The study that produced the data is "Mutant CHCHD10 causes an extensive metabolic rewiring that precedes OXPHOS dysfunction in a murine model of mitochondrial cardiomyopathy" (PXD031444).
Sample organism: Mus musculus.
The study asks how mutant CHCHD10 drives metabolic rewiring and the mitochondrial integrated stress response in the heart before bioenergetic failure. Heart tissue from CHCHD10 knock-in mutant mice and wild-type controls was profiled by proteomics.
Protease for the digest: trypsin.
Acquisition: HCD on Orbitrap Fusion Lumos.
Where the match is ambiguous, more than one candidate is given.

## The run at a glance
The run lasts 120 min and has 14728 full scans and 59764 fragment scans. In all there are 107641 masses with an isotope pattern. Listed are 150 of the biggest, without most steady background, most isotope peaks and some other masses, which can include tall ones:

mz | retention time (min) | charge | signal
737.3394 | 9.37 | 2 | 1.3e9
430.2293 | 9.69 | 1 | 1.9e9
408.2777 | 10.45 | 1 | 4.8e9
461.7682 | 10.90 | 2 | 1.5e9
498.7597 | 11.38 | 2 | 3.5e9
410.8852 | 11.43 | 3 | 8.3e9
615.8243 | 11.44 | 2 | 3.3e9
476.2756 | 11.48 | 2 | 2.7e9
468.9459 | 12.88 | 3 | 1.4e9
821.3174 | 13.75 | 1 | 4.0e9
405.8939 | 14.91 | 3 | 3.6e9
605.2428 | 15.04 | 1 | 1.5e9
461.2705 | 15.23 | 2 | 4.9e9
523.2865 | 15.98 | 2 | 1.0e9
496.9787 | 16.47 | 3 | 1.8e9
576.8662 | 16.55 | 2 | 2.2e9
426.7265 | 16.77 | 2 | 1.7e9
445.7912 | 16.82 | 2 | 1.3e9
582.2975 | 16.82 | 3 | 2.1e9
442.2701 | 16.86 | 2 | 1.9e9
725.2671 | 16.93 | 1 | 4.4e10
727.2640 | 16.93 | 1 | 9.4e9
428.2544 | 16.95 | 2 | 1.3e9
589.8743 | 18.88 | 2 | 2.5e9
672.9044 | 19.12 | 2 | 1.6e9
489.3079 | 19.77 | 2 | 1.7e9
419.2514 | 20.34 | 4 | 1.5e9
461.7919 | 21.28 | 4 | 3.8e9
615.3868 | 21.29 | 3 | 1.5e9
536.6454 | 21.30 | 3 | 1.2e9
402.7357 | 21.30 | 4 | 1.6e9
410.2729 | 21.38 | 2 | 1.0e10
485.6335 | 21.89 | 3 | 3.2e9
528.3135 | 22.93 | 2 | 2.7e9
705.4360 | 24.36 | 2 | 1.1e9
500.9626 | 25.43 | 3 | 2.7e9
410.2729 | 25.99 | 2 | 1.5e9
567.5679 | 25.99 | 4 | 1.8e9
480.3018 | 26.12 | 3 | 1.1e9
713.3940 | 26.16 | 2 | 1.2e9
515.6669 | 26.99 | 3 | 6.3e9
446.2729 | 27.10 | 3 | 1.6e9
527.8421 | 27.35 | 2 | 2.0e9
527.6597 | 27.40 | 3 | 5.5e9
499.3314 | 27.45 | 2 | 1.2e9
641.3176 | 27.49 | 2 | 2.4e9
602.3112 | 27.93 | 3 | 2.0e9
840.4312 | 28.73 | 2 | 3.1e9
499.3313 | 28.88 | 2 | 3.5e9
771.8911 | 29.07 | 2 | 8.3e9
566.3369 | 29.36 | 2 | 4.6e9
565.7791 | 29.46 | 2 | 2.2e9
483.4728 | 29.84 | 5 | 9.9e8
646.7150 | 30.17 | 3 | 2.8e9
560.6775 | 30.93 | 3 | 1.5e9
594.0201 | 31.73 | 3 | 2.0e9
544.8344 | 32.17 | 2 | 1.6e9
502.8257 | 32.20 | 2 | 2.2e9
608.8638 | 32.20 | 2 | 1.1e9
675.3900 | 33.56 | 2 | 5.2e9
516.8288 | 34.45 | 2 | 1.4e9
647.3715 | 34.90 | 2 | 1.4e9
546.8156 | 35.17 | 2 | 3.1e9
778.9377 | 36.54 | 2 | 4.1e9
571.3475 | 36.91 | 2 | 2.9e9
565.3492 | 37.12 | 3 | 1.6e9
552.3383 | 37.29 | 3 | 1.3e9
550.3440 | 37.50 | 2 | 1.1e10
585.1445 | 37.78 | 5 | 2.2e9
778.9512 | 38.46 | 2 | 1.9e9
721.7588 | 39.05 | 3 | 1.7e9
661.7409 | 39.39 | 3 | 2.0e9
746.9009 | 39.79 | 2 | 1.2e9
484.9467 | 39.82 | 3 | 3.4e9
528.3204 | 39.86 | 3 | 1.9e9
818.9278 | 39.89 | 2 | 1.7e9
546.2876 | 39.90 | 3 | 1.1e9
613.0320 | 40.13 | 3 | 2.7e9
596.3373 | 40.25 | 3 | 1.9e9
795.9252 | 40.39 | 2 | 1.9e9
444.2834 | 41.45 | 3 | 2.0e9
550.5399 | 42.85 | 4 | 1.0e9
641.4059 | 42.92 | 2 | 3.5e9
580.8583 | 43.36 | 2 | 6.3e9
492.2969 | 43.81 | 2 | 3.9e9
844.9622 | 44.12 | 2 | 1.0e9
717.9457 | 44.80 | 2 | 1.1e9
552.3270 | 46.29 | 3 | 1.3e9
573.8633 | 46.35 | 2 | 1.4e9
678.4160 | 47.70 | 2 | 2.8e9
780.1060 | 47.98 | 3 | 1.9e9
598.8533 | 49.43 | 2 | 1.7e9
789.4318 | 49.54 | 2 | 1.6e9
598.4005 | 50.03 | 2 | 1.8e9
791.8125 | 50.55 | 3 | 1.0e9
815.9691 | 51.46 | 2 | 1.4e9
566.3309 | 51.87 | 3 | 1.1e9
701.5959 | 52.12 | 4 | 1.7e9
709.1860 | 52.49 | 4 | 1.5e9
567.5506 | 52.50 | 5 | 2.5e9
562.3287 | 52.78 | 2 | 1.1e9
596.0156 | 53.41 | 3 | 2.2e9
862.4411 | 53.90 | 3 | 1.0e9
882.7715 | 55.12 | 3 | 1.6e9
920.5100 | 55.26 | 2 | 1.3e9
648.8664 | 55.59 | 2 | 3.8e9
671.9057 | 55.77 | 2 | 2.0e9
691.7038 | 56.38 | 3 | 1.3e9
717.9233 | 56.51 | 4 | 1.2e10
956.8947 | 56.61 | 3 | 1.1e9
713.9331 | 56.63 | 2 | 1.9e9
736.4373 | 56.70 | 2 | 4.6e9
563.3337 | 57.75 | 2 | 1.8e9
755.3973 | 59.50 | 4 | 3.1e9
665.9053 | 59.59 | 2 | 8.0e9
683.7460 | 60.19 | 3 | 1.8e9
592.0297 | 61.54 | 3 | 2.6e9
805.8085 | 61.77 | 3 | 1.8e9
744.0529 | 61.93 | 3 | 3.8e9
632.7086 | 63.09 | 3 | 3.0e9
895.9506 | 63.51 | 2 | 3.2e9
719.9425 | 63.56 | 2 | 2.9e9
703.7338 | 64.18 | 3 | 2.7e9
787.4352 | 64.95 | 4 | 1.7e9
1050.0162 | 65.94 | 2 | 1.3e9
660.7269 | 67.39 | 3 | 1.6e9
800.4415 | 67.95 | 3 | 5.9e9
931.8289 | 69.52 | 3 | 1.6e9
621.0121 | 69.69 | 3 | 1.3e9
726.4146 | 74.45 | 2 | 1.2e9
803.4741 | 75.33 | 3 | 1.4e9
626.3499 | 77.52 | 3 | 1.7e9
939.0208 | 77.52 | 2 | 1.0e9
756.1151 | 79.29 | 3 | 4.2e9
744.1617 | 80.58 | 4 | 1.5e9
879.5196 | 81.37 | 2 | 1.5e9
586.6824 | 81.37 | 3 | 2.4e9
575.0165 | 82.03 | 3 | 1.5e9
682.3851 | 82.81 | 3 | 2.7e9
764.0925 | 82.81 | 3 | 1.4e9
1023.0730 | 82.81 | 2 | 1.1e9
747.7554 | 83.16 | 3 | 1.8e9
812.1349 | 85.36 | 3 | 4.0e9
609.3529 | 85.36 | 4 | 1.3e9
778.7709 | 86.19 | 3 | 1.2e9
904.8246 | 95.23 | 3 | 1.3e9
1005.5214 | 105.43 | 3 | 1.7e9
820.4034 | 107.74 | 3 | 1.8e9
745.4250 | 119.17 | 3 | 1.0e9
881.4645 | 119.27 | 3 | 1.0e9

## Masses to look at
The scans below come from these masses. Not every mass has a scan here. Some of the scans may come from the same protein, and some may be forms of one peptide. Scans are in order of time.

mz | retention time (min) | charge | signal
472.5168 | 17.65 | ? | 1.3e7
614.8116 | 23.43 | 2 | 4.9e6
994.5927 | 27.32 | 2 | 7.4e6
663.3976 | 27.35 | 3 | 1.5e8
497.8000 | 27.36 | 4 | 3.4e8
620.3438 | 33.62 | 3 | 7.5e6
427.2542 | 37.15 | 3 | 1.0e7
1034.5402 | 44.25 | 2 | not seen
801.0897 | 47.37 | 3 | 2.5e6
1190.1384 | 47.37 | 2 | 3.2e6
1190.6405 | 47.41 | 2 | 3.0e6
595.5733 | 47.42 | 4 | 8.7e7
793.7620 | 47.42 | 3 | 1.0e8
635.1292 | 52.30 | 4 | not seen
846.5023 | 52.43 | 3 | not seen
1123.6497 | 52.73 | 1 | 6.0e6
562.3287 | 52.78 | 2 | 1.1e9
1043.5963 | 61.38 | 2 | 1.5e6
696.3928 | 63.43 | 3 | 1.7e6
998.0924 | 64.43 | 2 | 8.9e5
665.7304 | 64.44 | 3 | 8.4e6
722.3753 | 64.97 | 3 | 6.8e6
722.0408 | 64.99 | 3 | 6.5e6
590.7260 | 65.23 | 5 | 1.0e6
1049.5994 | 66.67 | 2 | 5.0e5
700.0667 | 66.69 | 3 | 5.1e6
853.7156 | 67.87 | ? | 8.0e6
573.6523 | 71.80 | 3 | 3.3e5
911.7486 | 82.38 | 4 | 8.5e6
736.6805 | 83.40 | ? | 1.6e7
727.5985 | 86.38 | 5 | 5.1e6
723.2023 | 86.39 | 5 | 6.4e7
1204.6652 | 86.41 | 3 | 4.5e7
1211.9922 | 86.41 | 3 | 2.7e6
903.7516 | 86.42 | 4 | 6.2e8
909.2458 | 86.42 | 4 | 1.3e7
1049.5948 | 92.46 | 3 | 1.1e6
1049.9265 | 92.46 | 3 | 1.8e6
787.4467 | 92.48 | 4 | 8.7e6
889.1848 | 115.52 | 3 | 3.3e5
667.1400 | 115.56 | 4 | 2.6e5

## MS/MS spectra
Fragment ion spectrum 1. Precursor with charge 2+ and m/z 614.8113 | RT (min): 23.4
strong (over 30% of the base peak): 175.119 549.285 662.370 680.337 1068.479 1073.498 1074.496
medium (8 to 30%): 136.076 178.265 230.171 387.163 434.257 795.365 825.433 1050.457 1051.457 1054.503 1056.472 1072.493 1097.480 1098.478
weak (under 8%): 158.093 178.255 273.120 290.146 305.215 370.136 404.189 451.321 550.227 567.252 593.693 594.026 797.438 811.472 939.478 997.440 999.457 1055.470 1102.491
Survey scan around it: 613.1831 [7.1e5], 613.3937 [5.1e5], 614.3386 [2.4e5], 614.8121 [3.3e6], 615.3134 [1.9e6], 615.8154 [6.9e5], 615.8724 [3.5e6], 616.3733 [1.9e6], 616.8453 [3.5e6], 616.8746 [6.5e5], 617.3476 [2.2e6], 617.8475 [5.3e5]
Fragment annotation:
ion	m/z
y5	680.337
y1	175.119
b2	549.285
b3	662.370
b6	1054.503
y6	795.365
b4	825.433
imm Y	136.076
y3-NH3	387.163
b1	434.257
y1-NH3	158.093
y2-NH3	273.120
y4	567.252
y2	290.146
b5	939.478
intact tag	305.215
y3	404.189
a4	797.438
y4-NH3	550.227
Best match: [+304.2071]-EDLYNDR
Match confidence: high
Protein: Cytochrome b-c1 complex subunit 7 (Uqcrb, Q9D855)

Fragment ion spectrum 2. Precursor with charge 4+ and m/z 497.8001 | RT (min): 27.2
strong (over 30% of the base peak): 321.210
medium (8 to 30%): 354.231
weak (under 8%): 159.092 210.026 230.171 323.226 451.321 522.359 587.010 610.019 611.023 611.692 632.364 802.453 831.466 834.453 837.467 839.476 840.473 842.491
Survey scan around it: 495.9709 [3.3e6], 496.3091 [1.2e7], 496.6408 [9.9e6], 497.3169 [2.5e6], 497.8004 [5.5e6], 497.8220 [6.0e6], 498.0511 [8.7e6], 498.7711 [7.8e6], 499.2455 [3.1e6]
Fragment annotation:
ion	m/z
y4	837.467
y1	451.321
y2	522.359
b5-NH3 2+	632.364
imm W	159.092
Best match: [+304.2071]-K[+304.2071]EREEWAK[+304.2071]
Match confidence: fairly high
Protein: Cytochrome b-c1 complex subunit 7 (Uqcrb, Q9D855)

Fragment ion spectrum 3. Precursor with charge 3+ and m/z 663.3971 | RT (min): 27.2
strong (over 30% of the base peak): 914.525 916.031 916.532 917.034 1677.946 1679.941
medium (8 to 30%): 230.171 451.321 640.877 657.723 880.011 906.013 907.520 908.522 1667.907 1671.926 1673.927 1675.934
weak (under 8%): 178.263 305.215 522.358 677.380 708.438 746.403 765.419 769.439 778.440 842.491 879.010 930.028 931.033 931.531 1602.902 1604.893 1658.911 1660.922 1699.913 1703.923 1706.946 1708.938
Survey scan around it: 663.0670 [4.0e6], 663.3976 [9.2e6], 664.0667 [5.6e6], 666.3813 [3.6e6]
Fragment annotation:
ion	m/z
p-NH3 3+	657.723
b5 2+	640.877
y1	451.321
y3	708.438
intact tag	305.215
b7 2+	769.439
y2	522.358
Best match: [+304.2071]-K[+304.2071]EREEWAK[+304.2071]
Match confidence: fairly high
Protein: Cytochrome b-c1 complex subunit 7 (Uqcrb, Q9D855)

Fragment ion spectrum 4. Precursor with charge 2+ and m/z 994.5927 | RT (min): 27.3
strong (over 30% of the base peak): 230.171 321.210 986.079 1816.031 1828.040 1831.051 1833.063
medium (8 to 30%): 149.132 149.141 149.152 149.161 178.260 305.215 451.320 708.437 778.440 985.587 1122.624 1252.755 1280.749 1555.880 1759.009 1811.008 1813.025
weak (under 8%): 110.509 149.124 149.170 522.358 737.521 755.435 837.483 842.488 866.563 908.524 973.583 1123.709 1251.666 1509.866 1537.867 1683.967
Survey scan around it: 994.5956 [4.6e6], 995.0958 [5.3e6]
Same neutral mass as scan 2, in a different charge state and at about the same time. Recurring here: that scan's y1, y2 and y4.
Fragment annotation:
ion	m/z
p-NH3 2+	986.079
y1	451.320
b5	1280.749
y6	1122.624
intact tag	305.215
a5	1252.755
y3	708.437
p-H2O 2+	985.587
b2	866.563
b7	1537.867
a7	1509.866
y2	522.358
b1	737.521
y4	837.483
y7	1251.666
Best match: [+304.2071]-K[+304.2071]EREEWAK[+304.2071]
Match confidence: high
Protein: Cytochrome b-c1 complex subunit 7 (Uqcrb, Q9D855)

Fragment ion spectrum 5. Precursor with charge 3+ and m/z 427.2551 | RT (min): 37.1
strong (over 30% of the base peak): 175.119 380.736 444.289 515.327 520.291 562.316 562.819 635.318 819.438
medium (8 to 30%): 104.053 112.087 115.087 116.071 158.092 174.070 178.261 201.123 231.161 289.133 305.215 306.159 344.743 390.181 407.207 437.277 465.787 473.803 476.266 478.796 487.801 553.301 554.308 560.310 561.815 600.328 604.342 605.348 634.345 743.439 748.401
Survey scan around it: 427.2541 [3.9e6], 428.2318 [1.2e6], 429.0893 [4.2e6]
Fragment annotation:
ion	m/z
y1	175.119
y4	520.291
b4 2+	380.736
y7	819.438
y5	635.318
b2-NH3	515.327
y3	407.207
y1-NH3	158.092
y2-NH3	289.133
imm M	104.053
y6	748.401
y2	306.159
imm R-NH3	112.087
b1 2+	231.161
b6 2+	487.801
b4-NH3	743.439
b6-H2O 2+	478.796
y3-NH3	390.181
b5 2+	437.277
intact tag	305.215
Best match: [+304.2071]-RALDLTMR
Match confidence: high
Protein: Cytochrome b-c1 complex subunit 7 (Uqcrb, Q9D855)

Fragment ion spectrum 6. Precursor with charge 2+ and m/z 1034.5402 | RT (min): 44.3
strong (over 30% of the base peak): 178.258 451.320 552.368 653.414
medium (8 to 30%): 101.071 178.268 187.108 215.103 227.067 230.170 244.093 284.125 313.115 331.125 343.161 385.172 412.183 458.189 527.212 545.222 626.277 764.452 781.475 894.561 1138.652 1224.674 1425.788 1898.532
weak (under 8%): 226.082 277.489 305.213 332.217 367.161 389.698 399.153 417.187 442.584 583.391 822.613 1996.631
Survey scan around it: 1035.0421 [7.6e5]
Fragment annotation:
ion	m/z
y1	451.320
y3	653.414
y2	552.368
internal-QD	244.093
y4	781.475
internal-QDS-H2O	313.115
y8	1224.674
a2	187.108
internal-QDS	331.125
b5-H2O	527.212
b3	343.161
b5	545.222
y5	894.561
b2	215.103
b4	458.189
y4-NH3	764.452
b6-H2O	626.277
imm Q	101.071
intact tag	305.213
Best match: DVQDSVTVSNEIQTTK[+304.2071]
Match confidence: high
Protein: a variant or close relative of F-actin-capping protein subunit alpha-1 (Capza1, P47753)

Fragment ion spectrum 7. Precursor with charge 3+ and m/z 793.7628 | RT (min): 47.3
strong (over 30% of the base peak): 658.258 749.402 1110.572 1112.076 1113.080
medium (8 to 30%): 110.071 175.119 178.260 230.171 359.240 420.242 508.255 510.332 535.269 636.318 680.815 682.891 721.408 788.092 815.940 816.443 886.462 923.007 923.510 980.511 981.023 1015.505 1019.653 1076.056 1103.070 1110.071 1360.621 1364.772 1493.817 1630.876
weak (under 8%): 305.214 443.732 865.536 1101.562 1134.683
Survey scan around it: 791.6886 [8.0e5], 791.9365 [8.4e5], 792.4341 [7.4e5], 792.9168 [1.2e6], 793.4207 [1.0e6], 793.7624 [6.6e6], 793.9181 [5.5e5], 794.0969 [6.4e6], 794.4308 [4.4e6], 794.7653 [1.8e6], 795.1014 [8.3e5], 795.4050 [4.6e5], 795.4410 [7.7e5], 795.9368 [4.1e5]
Fragment annotation:
ion	m/z
b4	749.402
y1	175.119
b2	535.269
imm H	110.071
b3	636.318
y6 2+	510.332
y13 2+ 13C	923.510
b1	420.242
y6	1019.653
y3	359.240
y9	1364.772
y11 2+ 13C	816.443
y10	1493.817
b5	886.462
p-NH3 3+	788.092
y11 2+	815.940
y13 2+	923.007
b6 2+	508.255
y9 2+	682.891
y11	1630.876
b9 2+	680.815
b6	1015.505
a4	721.408
b9	1360.621
b5 2+	443.732
y7	1134.683
intact tag	305.214
Best match: [+304.2071]-DDTLHETEDVK[+304.2071]EAIR
Match confidence: high
Protein: Cytochrome b-c1 complex subunit 7 (Uqcrb, Q9D855)

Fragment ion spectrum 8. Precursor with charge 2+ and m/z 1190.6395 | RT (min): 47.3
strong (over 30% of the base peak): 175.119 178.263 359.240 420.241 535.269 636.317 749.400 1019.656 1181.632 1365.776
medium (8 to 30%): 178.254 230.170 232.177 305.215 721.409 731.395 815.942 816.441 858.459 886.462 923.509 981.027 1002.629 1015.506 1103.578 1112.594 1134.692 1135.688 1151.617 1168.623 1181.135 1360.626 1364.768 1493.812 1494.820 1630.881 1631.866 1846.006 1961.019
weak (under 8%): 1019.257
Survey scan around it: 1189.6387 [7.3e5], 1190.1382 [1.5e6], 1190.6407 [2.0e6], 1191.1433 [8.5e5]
Fragment annotation:
ion	m/z
y6	1019.656
b2	535.269
b4	749.400
p-NH3 2+	1181.632
b3	636.317
b1	420.241
y1	175.119
y3	359.240
y9 13C	1365.776
b5	886.462
y10 13C	1494.820
a4	721.409
y9	1364.768
y7 13C	1135.688
b6	1015.506
y11	1630.881
intact tag	305.215
y7	1134.692
b9	1360.626
p-H2O 2+	1181.135
y11 2+ 13C	816.441
b4-H2O	731.395
y10	1493.812
y6-NH3	1002.629
y11 2+	815.942
Best match: [+304.2071]-DDTLHETEDVK[+304.2071]EAIR via the M+1 peak
Match confidence: high
Protein: Cytochrome b-c1 complex subunit 7 (Uqcrb, Q9D855)

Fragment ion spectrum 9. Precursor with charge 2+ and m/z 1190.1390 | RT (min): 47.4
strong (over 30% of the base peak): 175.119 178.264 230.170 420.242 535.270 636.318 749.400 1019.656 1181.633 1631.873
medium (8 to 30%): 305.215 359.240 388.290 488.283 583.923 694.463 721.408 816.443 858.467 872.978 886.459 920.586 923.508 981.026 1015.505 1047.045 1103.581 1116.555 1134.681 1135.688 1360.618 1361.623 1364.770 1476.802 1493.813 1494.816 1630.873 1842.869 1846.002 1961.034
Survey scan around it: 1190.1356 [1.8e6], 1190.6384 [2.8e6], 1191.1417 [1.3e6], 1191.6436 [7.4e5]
The same neutral mass as scan 7, at another charge and at about the same time. Recurring here: scan 7's b9, y1, y3, y6, y7, y9, y10 and y11.
Fragment annotation:
ion	m/z
y6	1019.656
b2	535.270
b3	636.318
p-NH3 2+	1181.633
b1	420.242
b4	749.400
y1	175.119
y11 13C	1631.873
y9	1364.770
b5	886.459
y3	359.240
a4	721.408
y10 13C	1494.816
y11	1630.873
y7 13C	1135.688
a5	858.467
b6	1015.505
y10	1493.813
y7	1134.681
y5	920.586
y4	488.283
b9	1360.618
intact tag	305.215
b7	1116.555
Best match: [+304.2071]-DDTLHETEDVK[+304.2071]EAIR
Match confidence: high
Protein: Cytochrome b-c1 complex subunit 7 (Uqcrb, Q9D855)

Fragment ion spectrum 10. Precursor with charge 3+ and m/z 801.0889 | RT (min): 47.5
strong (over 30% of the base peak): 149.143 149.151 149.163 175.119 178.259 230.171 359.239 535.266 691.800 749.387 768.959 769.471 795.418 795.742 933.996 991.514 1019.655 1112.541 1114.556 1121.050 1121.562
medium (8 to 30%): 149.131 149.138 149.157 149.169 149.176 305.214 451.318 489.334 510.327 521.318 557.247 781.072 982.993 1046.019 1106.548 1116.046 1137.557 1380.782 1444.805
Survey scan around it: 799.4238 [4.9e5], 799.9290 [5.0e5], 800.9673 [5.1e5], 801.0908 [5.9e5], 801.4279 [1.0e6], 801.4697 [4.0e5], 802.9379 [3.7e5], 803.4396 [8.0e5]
Fragment annotation:
ion	m/z
y1	175.119
y13 2+	933.996
y14 2+	991.514
p-NH3 3+	795.418
y6	1019.655
b4	749.387
b9 2+	691.800
b2	535.266
y3	359.239
intact tag	305.214
y6 2+	510.327
y14-NH3 2+	982.993
Best match: [+304.2071]-DDTLHETEDVK[+304.2071]EAIR with a sodium ion in place of a proton (+21.982 Da) (unlocalised)
Match confidence: low
Protein: Cytochrome b-c1 complex subunit 7 (Uqcrb, Q9D855), if the peptide is right

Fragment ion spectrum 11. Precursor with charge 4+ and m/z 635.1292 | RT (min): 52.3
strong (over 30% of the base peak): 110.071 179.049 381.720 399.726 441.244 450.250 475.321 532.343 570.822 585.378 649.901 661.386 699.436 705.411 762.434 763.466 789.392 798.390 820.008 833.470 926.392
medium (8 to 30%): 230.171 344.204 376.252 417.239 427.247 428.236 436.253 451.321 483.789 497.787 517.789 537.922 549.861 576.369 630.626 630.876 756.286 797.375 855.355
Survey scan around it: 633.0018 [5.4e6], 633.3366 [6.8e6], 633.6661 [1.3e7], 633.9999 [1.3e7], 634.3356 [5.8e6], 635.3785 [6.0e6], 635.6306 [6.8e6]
Fragment annotation:
ion	m/z
b3	661.386
b5 2+	450.250
b4 2+	399.726
b5-H2O 2+	441.244
y6 2+	649.901
y7 2+	699.436
b7 2+	570.822
imm H	110.071
y8 2+	763.466
y5 2+	585.378
y9 2+	820.008
b2	532.343
y4 2+	549.861
y1	451.321
y5-H2O 2+	576.369
b6-H2O 2+	497.787
p-H2O 4+	630.626
p-NH3 4+	630.876
Best match: [+304.2071]-NIEHTLQVEASQK[+304.2071]K[+304.2071]
Match confidence: high
Protein: Serine hydrolase-like protein (Serhl, Q9EPB5)

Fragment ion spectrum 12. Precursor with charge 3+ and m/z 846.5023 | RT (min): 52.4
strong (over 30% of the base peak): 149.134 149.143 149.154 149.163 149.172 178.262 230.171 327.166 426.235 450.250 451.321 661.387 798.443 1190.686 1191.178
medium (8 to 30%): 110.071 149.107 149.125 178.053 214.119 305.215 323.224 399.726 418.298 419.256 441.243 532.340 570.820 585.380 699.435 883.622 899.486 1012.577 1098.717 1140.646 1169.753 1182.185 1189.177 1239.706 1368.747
The same neutral mass as scan 11, at another charge and at about the same time. The peaks in common include scan 11's b2, b3, b4 2+, b5 2+, b7 2+, y1, y5 2+ and y7 2+.
Fragment annotation:
ion	m/z
b3	661.387
y1	451.321
b4	798.443
b5 2+	450.250
b4 2+	399.726
intact tag	305.215
b5	899.486
y2	883.622
b1	419.256
b7 2+	570.820
y4	1098.717
b5-H2O 2+	441.243
b8	1239.706
y7 2+	699.435
b9	1368.747
b2	532.340
y5	1169.753
imm H	110.071
b6	1012.577
y5 2+	585.380
Best match: [+304.2071]-NIEHTLQVEASQK[+304.2071]K[+304.2071]
Match confidence: high
Protein: Serine hydrolase-like protein (Serhl, Q9EPB5)

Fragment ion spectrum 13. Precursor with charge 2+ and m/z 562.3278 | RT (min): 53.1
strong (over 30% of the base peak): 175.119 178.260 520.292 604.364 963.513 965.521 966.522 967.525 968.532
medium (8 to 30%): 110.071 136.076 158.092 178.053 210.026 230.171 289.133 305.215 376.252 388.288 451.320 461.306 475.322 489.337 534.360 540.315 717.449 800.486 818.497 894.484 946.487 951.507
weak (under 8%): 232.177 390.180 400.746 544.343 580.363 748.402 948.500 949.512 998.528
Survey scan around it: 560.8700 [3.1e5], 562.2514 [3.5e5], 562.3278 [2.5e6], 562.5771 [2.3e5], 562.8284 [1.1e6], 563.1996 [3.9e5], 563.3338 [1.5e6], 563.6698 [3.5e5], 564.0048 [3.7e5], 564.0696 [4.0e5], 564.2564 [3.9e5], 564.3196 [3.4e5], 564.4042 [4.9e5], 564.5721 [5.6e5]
Relative to scan 5, the neutral mass is about 156.10 Da lighter. Recurring here: scan 5's y1, y4 and y6.
Fragment annotation:
ion	m/z
y4	520.292
b3	604.364
y1	175.119
b5	818.497
b4	717.449
b1	376.252
intact tag	305.215
y2-NH3	289.133
b5-H2O	800.486
y1-NH3	158.092
b2	489.337
y6	748.402
y3-NH3	390.180
Best match: [+304.2071]-ALDLTMR
Match confidence: high
Protein: Cytochrome b-c1 complex subunit 7 (Uqcrb, Q9D855)

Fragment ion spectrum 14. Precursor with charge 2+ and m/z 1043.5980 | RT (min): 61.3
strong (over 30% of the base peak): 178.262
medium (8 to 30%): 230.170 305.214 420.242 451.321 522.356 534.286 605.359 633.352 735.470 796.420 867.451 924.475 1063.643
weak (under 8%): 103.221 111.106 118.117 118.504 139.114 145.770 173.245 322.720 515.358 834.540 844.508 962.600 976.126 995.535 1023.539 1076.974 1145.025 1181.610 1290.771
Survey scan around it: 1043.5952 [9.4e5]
Fragment annotation:
ion	m/z
y1	451.321
y2	522.356
b6	924.475
b3	633.352
b5	867.451
b4	796.420
b1	420.242
y8	1063.643
a3	605.359
y4	735.470
intact tag	305.214
b2	534.286
b9	1181.610
b7	1023.539
y11	1290.771
y5	834.540
y7	962.600
Best match: [+304.2071]-DNVYAGVTGAVNVAK[+304.2071]
Match confidence: high
Protein: Perilipin-4 (Plin4, O88492)

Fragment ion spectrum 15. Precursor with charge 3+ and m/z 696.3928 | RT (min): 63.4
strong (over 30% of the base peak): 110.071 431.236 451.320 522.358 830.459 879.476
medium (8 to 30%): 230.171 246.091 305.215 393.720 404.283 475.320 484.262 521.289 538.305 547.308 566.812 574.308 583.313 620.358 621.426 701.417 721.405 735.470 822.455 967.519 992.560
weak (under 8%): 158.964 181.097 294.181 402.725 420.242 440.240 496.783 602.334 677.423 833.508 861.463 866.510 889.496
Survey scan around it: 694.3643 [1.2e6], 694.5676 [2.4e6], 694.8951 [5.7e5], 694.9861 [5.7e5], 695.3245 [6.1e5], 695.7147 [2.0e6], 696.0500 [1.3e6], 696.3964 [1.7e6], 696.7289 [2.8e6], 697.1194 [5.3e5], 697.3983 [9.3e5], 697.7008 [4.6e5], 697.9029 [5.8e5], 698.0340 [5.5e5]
Fragment annotation:
ion	m/z
y2	522.358
y1	451.320
b6	879.476
b3	620.358
b4	721.405
y4	735.470
y3	621.426
b7	992.560
b5	822.455
internal-MN	246.091
b2	521.289
intact tag	305.215
y5	866.510
b6-H2O	861.463
b1	420.242
Best match: [+304.2071]-DTVTTGLTGAMNVAK[+304.2071]
Match confidence: high
Protein: Perilipin-4 (Plin4, O88492)

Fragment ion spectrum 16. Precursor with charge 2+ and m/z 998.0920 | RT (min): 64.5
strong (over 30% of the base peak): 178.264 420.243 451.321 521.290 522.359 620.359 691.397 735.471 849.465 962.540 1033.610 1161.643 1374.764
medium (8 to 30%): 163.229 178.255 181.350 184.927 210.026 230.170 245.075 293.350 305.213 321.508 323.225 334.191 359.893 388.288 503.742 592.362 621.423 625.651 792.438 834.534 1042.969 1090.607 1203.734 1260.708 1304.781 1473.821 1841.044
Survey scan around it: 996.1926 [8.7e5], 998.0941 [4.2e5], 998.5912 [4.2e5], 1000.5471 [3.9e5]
Fragment annotation:
ion	m/z
y2	522.359
y4	735.471
y1	451.321
b6	849.465
b1	420.243
b4	691.397
b7	962.540
b3	620.359
b10	1161.643
b2	521.290
b12	1374.764
a3	592.362
b13	1473.821
y10	1203.734
b9	1090.607
intact tag	305.213
y3	621.423
b11	1260.708
y11	1304.781
b5	792.438
y5	834.534
Best match: [+304.2071]-DTVATGLAGAVNVAK[+304.2071]
Match confidence: high
Protein: Perilipin-4 (Plin4, O88492)

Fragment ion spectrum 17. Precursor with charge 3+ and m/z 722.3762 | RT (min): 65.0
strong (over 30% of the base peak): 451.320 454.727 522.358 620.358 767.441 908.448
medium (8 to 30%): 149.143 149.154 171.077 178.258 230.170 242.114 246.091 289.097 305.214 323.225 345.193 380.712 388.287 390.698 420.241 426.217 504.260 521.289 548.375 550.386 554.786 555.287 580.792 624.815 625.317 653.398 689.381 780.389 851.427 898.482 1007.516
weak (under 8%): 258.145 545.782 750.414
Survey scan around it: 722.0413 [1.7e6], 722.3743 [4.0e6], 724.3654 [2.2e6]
Fragment annotation:
ion	m/z
y2	522.358
b6	908.448
y1	451.320
b3	620.358
y4	767.441
y3	653.398
b4	780.389
b5	851.427
b7	1007.516
b2	521.289
intact tag	305.214
y5	898.482
internal-MN	246.091
internal-C[+57.0215]AG	289.097
b1	420.241
y4-NH3	750.414
internal-GVT	258.145
Best match: [+304.2071]-DTVC[+57.0215]AGVTSAMNMAK[+304.2071] via the M+1 peak
Match confidence: high
Protein: Perilipin-4 (Plin4, O88492)

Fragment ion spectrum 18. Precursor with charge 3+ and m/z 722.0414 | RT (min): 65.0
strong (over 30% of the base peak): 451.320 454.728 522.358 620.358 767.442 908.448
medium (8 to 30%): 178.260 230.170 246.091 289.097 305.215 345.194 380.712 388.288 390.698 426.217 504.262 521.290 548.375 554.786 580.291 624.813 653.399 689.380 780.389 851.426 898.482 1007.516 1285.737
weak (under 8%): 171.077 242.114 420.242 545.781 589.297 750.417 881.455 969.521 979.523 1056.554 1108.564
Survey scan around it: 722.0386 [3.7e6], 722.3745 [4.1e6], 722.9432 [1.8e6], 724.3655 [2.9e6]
Fragment annotation:
ion	m/z
b6	908.448
y2	522.358
y1	451.320
b3	620.358
y4	767.442
b7	1007.516
b4	780.389
b5	851.426
y3	653.399
y5	898.482
b2	521.290
intact tag	305.215
internal-C[+57.0215]AG	289.097
internal-MN	246.091
b1	420.242
y5-NH3	881.455
y4-NH3	750.417
b8	1108.564
a7	979.523
y7	1056.554
y6	969.521
Best match: [+304.2071]-DTVC[+57.0215]AGVTSAMNMAK[+304.2071]
Match confidence: high
Protein: Perilipin-4 (Plin4, O88492)

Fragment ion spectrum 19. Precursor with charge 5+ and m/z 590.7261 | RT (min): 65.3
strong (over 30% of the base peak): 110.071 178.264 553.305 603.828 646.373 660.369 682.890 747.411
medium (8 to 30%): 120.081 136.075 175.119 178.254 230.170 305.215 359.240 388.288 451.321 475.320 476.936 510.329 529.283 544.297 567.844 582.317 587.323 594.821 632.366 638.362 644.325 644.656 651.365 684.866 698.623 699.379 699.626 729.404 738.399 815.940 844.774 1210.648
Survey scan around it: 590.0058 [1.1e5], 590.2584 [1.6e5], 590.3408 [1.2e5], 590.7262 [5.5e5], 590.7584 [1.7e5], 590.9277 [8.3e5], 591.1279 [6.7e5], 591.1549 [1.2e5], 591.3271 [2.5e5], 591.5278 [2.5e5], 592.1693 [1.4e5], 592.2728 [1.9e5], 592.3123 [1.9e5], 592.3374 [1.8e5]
Relative to scan 7, the neutral mass is about 570.33 Da heavier. Recurring here: scan 7's y1, y3, y6 2+, y9 2+ and y11 2+.
Fragment annotation:
ion	m/z
b9 2+	660.369
imm H	110.071
y9 2+	682.890
b8 2+	603.828
y10 2+	747.411
b7 2+	553.305
y1	175.119
y8 2+	632.366
y11 3+	544.297
y6 2+	510.329
p-NH3 5+	587.323
b11 3+	529.283
y3	359.240
b8-H2O 2+	594.821
b14 3+ 13C	644.656
intact tag	305.215
y10-H2O 2+	738.399
b9-H2O 2+	651.365
y11 2+	815.940
y7 2+	567.844
b2	475.320
y19 3+	844.774
b14 3+	644.325
Best match: [+304.2071]-LGLMRDDTLHETEDVK[+304.2071]EAIR
Match confidence: high
Protein: Cytochrome b-c1 complex subunit 7 (Uqcrb, Q9D855)

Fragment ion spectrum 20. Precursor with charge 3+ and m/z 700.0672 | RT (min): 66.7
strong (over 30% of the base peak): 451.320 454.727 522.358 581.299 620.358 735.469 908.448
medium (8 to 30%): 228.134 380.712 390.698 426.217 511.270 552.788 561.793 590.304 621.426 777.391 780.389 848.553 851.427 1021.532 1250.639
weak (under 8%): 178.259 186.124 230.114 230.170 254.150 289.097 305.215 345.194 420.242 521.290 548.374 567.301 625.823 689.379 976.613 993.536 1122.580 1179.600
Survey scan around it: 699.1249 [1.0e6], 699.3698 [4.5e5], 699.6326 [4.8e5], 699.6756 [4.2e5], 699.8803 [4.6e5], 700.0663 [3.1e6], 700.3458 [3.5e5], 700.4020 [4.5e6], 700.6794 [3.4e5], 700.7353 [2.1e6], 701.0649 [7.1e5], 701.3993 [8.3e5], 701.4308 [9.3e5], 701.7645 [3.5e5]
Fragment annotation:
ion	m/z
y2	522.358
b6	908.448
y1	451.320
y4	735.469
b3	620.358
b5	851.427
b4	780.389
y3	621.426
b7	1021.532
b10	1250.639
y5	848.553
internal-IN	228.134
b8	1122.580
b2	521.290
b9	1179.600
internal-TGA	230.114
internal-C[+57.0215]AG	289.097
a7	993.536
b1	420.242
y7	976.613
intact tag	305.215
Best match: [+304.2071]-DTVC[+57.0215]AGLTGAINVAK[+304.2071]
Match confidence: high
Protein: Perilipin-4 (Plin4, O88492)

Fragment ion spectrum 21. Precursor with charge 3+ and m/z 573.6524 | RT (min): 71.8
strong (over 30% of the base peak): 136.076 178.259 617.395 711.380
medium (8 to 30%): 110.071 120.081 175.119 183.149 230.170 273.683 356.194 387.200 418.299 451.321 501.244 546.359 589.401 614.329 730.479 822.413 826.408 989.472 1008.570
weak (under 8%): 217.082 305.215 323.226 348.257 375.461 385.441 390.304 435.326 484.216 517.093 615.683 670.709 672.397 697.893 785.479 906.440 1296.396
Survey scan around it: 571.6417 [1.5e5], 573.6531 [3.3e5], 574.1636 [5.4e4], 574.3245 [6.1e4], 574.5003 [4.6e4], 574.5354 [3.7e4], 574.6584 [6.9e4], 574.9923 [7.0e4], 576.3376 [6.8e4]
Fragment annotation:
ion	m/z
y6	711.380
b3	617.395
imm Y	136.076
b4	730.479
b2	546.359
b1	418.299
y1	175.119
y3	387.200
y4	501.244
y8	989.472
y6 2+	356.194
y5	614.329
y7	826.408
a3	589.401
b6	1008.570
intact tag	305.215
a1	390.304
y4-NH3	484.216
Best match: [+304.2071]-LQALYDPINPDR
Match confidence: medium
Next best: [+304.2071]-IQALYDPINPDR (very low)
I/L variants: identical fragment masses.
Protein: Transmembrane protein 143 (Tmem143, Q8VD26)

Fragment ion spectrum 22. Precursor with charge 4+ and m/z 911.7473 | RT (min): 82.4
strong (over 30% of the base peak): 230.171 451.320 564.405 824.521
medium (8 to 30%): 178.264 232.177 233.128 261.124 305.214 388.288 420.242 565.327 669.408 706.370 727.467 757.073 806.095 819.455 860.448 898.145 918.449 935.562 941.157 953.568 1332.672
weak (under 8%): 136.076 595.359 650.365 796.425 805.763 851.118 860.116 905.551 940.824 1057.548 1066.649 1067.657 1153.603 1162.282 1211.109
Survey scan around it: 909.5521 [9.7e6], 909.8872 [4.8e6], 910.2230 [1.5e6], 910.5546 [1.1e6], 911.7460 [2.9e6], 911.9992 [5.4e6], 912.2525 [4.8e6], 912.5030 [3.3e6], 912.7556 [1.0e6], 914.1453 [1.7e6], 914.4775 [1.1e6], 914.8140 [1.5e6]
Fragment annotation:
ion	m/z
y4	824.521
y1	451.320
y2	564.405
b1	420.242
intact tag	305.214
b14 3+ 13C	941.157
b12 3+ 13C	860.448
y3	727.467
y5	953.568
b9 2+	918.449
b11 3+ 13C	806.095
y5-H2O	935.562
internal-PY-CO	233.128
internal-PY	261.124
y6 13C	1067.657
b14 3+	940.824
b12 3+	860.116
y6	1066.649
b7 2+	796.425
b11 3+	805.763
b5 2+	650.365
imm Y	136.076
Best match: [+304.2071]-DQW[+31.9898]TK[+304.2071]YEEDK[+304.2071]FYLEPYLK[+304.2071]
Match confidence: fairly high
Protein: Cytochrome b-c1 complex subunit 7 (Uqcrb, Q9D855)

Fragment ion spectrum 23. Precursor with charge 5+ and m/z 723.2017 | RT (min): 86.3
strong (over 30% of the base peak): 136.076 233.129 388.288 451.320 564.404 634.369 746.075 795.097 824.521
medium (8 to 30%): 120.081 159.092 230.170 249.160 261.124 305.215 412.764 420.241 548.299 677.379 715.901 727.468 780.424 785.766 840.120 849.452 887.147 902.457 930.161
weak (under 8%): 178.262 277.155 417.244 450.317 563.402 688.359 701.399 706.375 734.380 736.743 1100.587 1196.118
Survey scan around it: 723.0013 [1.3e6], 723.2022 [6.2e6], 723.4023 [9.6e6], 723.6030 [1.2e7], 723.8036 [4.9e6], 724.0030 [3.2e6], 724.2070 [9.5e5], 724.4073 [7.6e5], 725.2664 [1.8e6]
Relative to scan 22, this peptide measures about 31.99 Da lighter. Recurring here: that scan's b1, y1, y2, y3 and y4. Moved by the same mass, divided by the ion's charge: scan 22's b5 2+ to 634.369, b7 2+ to 780.424, b9 2+ to 902.457, b11 3+ to 795.097, b12 3+ to 849.452.
Fragment annotation:
ion	m/z
y1	451.320
y2	564.404
imm Y	136.076
y4	824.521
b5 2+	634.369
b10 3+	746.075
internal-PY-CO	233.129
b11 3+	795.097
y3	727.468
internal-PY	261.124
b12 3+	849.452
y4 2+	412.764
intact tag	305.215
b2	548.299
b1	420.241
b14 3+	930.161
imm F	120.081
b9 2+	902.457
b6 2+	715.901
imm W	159.092
b7 2+	780.424
internal-YL-CO	249.160
b13 3+	887.147
internal-EDK[+304.2071]	677.379
b3	734.380
internal-YL	277.155
Best match: [+304.2071]-DQWTK[+304.2071]YEEDK[+304.2071]FYLEPYLK[+304.2071]
Match confidence: high
Protein: Cytochrome b-c1 complex subunit 7 (Uqcrb, Q9D855)

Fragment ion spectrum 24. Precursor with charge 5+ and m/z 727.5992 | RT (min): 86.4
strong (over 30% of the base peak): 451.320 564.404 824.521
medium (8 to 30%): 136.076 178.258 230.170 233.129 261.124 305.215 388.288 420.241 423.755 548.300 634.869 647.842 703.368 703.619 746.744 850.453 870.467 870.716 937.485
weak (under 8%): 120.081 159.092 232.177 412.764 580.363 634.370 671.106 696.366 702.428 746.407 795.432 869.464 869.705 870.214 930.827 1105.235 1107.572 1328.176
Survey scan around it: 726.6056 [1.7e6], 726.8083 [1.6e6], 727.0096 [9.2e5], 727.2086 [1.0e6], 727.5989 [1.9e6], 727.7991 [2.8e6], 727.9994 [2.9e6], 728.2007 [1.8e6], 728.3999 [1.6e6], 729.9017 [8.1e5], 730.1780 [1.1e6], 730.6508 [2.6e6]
Fragment annotation:
ion	m/z
y1	451.320
y2	564.404
y4	824.521
internal-PY-CO	233.129
intact tag	305.215
imm Y	136.076
b1	420.241
b14 3+	937.485
internal-PY	261.124
b2	548.300
b5 2+ 13C	634.869
y4 2+	412.764
b5 2+	634.370
imm F	120.081
imm W	159.092
Best match: [+304.2071]-DQWTK[+304.2071]YEEDK[+304.2071]FYLEPYLK[+304.2071] and a sodium ion in place of a proton (+21.982 Da), position not fixed by the fragments
Match confidence: low
Protein: Cytochrome b-c1 complex subunit 7 (Uqcrb, Q9D855), if the peptide is right

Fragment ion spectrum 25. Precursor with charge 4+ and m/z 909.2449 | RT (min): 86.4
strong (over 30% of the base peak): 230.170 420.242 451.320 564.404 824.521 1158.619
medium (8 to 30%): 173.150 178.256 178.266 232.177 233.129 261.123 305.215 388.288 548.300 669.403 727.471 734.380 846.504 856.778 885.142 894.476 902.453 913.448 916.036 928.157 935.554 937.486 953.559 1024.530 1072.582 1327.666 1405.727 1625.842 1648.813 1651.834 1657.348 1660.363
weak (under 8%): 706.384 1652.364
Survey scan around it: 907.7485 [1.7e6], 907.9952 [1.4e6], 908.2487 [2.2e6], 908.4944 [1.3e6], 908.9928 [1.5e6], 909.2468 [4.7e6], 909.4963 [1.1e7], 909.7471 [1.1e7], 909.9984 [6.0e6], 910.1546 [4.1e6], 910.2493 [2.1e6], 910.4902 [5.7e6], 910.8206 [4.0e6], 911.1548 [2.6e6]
Relative to scan 23, this peptide measures about 21.98 Da heavier. Shared peaks include scan 23's b1, b2, b3, y1, y2, y3 and y4. Moved by the same mass, divided by the ion's charge: that scan's b9 2+ to 913.448, b12 3+ to 856.778, b13 3+ to 894.476, b14 3+ to 937.486.
Fragment annotation:
ion	m/z
y4	824.521
y1	451.320
b1	420.242
y2	564.404
b14 3+	937.486
intact tag	305.215
y3	727.471
b12 3+	856.778
b9 2+	913.448
b2	548.300
b13 3+	894.476
y5	953.559
internal-PY-CO	233.129
y5-H2O	935.554
b14 2+	1405.727
internal-PY	261.123
b3	734.380
a3	706.384
Best match: [+304.2071]-DQWTK[+304.2071]YEEDK[+304.2071]FYLEPYLK[+304.2071], carrying a sodium ion in place of a proton (+21.982 Da) at an undetermined site
Match confidence: fairly high
Protein: Cytochrome b-c1 complex subunit 7 (Uqcrb, Q9D855)

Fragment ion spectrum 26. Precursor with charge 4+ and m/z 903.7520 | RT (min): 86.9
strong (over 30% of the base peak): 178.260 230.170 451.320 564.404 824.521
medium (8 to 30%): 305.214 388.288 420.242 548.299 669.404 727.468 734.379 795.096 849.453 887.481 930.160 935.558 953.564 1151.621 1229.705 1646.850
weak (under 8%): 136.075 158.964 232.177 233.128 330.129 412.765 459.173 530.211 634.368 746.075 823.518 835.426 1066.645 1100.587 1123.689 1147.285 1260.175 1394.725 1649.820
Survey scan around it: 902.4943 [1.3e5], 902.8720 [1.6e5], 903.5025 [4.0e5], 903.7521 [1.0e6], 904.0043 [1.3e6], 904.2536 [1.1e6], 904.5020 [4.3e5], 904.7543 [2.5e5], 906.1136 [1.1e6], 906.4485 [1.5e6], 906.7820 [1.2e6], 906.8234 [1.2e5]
Same neutral mass as scan 23, at another charge. Recurring here: scan 23's b11 3+, b12 3+, b14 3+, y1, y2, y3, y4 and y4 2+.
Fragment annotation:
ion	m/z
y4	824.521
y1	451.320
y2	564.404
b1	420.242
intact tag	305.214
b14 3+	930.160
b11 3+	795.096
b12 3+	849.453
y5	953.564
y3	727.468
b2	548.299
y5-H2O	935.558
y7	1229.705
b3	734.379
y6	1066.645
b10 3+	746.075
b14 2+	1394.725
b5 2+	634.368
imm Y	136.075
b4	835.426
y4 2+	412.765
Best match: [+304.2071]-DQWTK[+304.2071]YEEDK[+304.2071]FYLEPYLK[+304.2071]
Match confidence: high
Protein: Cytochrome b-c1 complex subunit 7 (Uqcrb, Q9D855)

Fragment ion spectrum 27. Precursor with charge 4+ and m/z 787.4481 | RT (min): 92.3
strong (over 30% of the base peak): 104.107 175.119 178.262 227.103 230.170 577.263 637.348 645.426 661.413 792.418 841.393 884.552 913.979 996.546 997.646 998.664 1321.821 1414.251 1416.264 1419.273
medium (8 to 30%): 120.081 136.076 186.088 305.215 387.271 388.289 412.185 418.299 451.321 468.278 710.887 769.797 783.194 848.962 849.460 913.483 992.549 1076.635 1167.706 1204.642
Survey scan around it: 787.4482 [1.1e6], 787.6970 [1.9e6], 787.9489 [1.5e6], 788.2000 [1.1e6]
Fragment annotation:
ion	m/z
y8 2+	661.413
y8	1321.821
y1	175.119
b4	841.393
b9 2+ 13C	913.979
b5 2+	637.348
b7 2+	792.418
b8 2+ 13C	849.460
intact tag	305.215
y3	387.271
imm Y	136.076
b9 2+	913.483
b6 2+	710.887
imm F	120.081
b1	468.278
b8 2+	848.962
p-NH3 4+	783.194
Best match: [+304.2071]-YEEDK[+304.2071]FYLEPYLK[+304.2071]EVIR
Match confidence: high
Protein: Cytochrome b-c1 complex subunit 7 (Uqcrb, Q9D855)

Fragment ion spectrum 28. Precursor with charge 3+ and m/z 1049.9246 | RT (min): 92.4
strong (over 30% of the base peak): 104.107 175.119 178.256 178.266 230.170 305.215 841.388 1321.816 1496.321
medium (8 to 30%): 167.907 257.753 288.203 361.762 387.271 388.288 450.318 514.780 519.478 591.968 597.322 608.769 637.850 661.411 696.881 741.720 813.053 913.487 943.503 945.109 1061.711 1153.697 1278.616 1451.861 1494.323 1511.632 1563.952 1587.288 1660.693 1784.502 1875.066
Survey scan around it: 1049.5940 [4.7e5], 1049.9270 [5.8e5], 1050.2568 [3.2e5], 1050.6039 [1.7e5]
Fragment annotation:
ion	m/z
y8	1321.816
y1	175.119
b4	841.388
intact tag	305.215
b2	597.322
y8 2+	661.411
y13 2+	1153.697
y10	1563.952
y6	1061.711
y2	288.203
b9 2+	913.487
y3	387.271
Best match: [+304.2071]-YEEDK[+304.2071]FYLEPYLK[+304.2071]EVIR via the M+1 peak
Match confidence: high
Protein: Cytochrome b-c1 complex subunit 7 (Uqcrb, Q9D855)

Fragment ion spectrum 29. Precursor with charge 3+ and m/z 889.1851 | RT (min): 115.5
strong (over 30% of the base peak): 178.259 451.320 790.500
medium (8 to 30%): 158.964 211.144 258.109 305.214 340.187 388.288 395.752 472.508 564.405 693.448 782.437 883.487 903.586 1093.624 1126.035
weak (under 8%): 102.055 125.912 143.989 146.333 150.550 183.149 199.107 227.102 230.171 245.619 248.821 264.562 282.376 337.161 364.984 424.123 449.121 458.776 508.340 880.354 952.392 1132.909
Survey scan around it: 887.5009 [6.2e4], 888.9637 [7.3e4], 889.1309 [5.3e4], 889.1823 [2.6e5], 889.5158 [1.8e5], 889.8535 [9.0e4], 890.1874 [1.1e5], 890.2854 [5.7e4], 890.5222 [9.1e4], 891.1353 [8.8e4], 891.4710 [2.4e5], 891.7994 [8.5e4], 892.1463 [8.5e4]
Fragment annotation:
ion	m/z
y4	790.500
y1	451.320
y2	564.405
y5	903.586
b5	883.487
internal-PL	211.144
b4	782.437
intact tag	305.214
internal-PLE	340.187
y3	693.448
b7	1093.624
internal-EQ	258.109
y4 2+	395.752
internal-TP	199.107
internal-PE	227.102
internal-PL-CO	183.149
imm E	102.055
Best match: SFK[+304.2071]DTPLEGLEQLLPELK[+304.2071]
Match confidence: fairly high
Protein: Transmembrane protein 143 (Tmem143, Q8VD26)

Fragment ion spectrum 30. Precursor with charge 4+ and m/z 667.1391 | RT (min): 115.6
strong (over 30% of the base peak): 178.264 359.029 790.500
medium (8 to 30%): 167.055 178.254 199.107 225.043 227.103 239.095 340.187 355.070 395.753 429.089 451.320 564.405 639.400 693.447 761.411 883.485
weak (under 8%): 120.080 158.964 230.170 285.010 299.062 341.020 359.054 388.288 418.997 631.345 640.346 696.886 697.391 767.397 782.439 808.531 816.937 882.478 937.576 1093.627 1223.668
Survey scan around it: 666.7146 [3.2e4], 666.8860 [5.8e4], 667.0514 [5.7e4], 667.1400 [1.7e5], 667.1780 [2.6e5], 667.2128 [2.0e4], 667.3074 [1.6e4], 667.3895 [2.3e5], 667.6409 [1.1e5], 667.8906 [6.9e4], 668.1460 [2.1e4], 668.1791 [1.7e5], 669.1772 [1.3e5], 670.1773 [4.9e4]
The same neutral mass as scan 29, in a different charge state and at about the same time. The peaks in common include that scan's b4, b5, b7, y1, y2, y3, y4 and y4 2+.
Fragment annotation:
ion	m/z
y4	790.500
y2	564.405
y1	451.320
y4 2+	395.753
b5	883.485
y3	693.447
b11 2+	761.411
internal-PLE	340.187
b9 2+	640.346
imm F	120.080
b7	1093.627
b10 2+ 13C	697.391
b10 2+	696.886
b4	782.439
b9-H2O 2+	631.345
Best match: SFK[+304.2071]DTPLEGLEQLLPELK[+304.2071]
Match confidence: high
Protein: Transmembrane protein 143 (Tmem143, Q8VD26)

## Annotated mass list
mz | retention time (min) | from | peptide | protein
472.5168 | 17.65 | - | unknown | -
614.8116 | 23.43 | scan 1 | [+304.2071]-EDLYNDR | Uqcrb
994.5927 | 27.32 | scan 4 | [+304.2071]-K[+304.2071]EREEWAK[+304.2071] | Uqcrb
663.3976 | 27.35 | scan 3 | [+304.2071]-K[+304.2071]EREEWAK[+304.2071] | Uqcrb
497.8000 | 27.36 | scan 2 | [+304.2071]-K[+304.2071]EREEWAK[+304.2071] | Uqcrb
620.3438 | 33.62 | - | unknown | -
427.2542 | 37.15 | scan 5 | [+304.2071]-RALDLTMR | Uqcrb
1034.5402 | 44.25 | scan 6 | DVQDSVTVSNEIQTTK[+304.2071] | a variant or close relative of Capza1
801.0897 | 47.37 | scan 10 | [+304.2071]-DDTLHETEDVK[+304.2071]EAIR plus a sodium ion in place of a proton (+21.982 Da), site not determined (only a guess) | Uqcrb, if the peptide is right
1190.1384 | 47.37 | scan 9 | [+304.2071]-DDTLHETEDVK[+304.2071]EAIR | Uqcrb
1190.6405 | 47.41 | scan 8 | [+304.2071]-DDTLHETEDVK[+304.2071]EAIR via the M+1 peak | Uqcrb
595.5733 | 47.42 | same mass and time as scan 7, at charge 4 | [+304.2071]-DDTLHETEDVK[+304.2071]EAIR | Uqcrb
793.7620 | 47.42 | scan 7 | [+304.2071]-DDTLHETEDVK[+304.2071]EAIR | Uqcrb
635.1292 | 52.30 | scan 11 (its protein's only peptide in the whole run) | [+304.2071]-NIEHTLQVEASQK[+304.2071]K[+304.2071] | Serhl (rests on one peptide)
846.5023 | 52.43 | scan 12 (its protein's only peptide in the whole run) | [+304.2071]-NIEHTLQVEASQK[+304.2071]K[+304.2071] | Serhl (rests on one peptide)
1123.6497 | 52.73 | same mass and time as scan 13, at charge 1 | [+304.2071]-ALDLTMR | Uqcrb
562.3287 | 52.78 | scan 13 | [+304.2071]-ALDLTMR | Uqcrb
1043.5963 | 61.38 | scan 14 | [+304.2071]-DNVYAGVTGAVNVAK[+304.2071] | Plin4
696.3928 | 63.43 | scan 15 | [+304.2071]-DTVTTGLTGAMNVAK[+304.2071] | Plin4
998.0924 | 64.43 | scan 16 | [+304.2071]-DTVATGLAGAVNVAK[+304.2071] | Plin4
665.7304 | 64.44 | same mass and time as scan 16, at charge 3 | [+304.2071]-DTVATGLAGAVNVAK[+304.2071] | Plin4
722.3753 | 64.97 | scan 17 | [+304.2071]-DTVC[+57.0215]AGVTSAMNMAK[+304.2071] via the M+1 peak | Plin4
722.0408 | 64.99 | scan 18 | [+304.2071]-DTVC[+57.0215]AGVTSAMNMAK[+304.2071] | Plin4
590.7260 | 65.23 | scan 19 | [+304.2071]-LGLMRDDTLHETEDVK[+304.2071]EAIR | Uqcrb
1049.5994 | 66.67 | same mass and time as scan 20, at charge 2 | [+304.2071]-DTVC[+57.0215]AGLTGAINVAK[+304.2071] | Plin4
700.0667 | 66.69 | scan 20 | [+304.2071]-DTVC[+57.0215]AGLTGAINVAK[+304.2071] | Plin4
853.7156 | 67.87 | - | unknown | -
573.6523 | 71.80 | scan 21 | [+304.2071]-LQALYDPINPDR (I or L uncertain) | Tmem143
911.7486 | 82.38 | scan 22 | [+304.2071]-DQW[+31.9898]TK[+304.2071]YEEDK[+304.2071]FYLEPYLK[+304.2071] | Uqcrb
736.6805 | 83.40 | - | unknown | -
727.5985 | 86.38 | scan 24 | [+304.2071]-DQWTK[+304.2071]YEEDK[+304.2071]FYLEPYLK[+304.2071] and a sodium ion in place of a proton (+21.982 Da), position not fixed by the fragments (only a guess) | Uqcrb, if the peptide is right
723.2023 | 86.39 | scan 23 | [+304.2071]-DQWTK[+304.2071]YEEDK[+304.2071]FYLEPYLK[+304.2071] | Uqcrb
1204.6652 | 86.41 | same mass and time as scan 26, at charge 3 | [+304.2071]-DQWTK[+304.2071]YEEDK[+304.2071]FYLEPYLK[+304.2071] | Uqcrb
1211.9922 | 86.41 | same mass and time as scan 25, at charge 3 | [+304.2071]-DQWTK[+304.2071]YEEDK[+304.2071]FYLEPYLK[+304.2071] with a sodium ion in place of a proton (+21.982 Da); the site is not settled | Uqcrb
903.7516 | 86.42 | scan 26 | [+304.2071]-DQWTK[+304.2071]YEEDK[+304.2071]FYLEPYLK[+304.2071] | Uqcrb
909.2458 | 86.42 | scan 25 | [+304.2071]-DQWTK[+304.2071]YEEDK[+304.2071]FYLEPYLK[+304.2071] + a sodium ion in place of a proton (+21.982 Da) (site open) | Uqcrb
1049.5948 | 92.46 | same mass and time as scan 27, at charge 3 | [+304.2071]-YEEDK[+304.2071]FYLEPYLK[+304.2071]EVIR | Uqcrb
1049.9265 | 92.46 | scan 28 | [+304.2071]-YEEDK[+304.2071]FYLEPYLK[+304.2071]EVIR via the M+1 peak | Uqcrb
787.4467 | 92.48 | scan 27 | [+304.2071]-YEEDK[+304.2071]FYLEPYLK[+304.2071]EVIR | Uqcrb
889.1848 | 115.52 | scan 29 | SFK[+304.2071]DTPLEGLEQLLPELK[+304.2071] | Tmem143
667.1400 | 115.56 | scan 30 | SFK[+304.2071]DTPLEGLEQLLPELK[+304.2071] | Tmem143

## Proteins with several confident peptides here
- Scans 1, 2, 3, 4, 5, 7, 8, 9, 13, 19, 22, 23, 25, 26, 27 and 28: 8 peptides of Cytochrome b-c1 complex subunit 7 (Uqcrb, Q9D855). These scans cover residues 30-49, 53-59, 65-72, 79-100 and 103-110 of its 111 residues. Scans 10 and 24 may belong here too.
- Scans 14, 15, 16, 17, 18 and 20: 5 peptides of Perilipin-4 (Plin4, O88492). These scans cover residues 198-212, 264-278, 396-410, 792-806 and 1045-1059 of its 1403 residues.
- Scans 21, 29 and 30: 2 peptides of Transmembrane protein 143 (Tmem143, Q8VD26). These scans cover residues 119-130 and 250-267 of its 458 residues.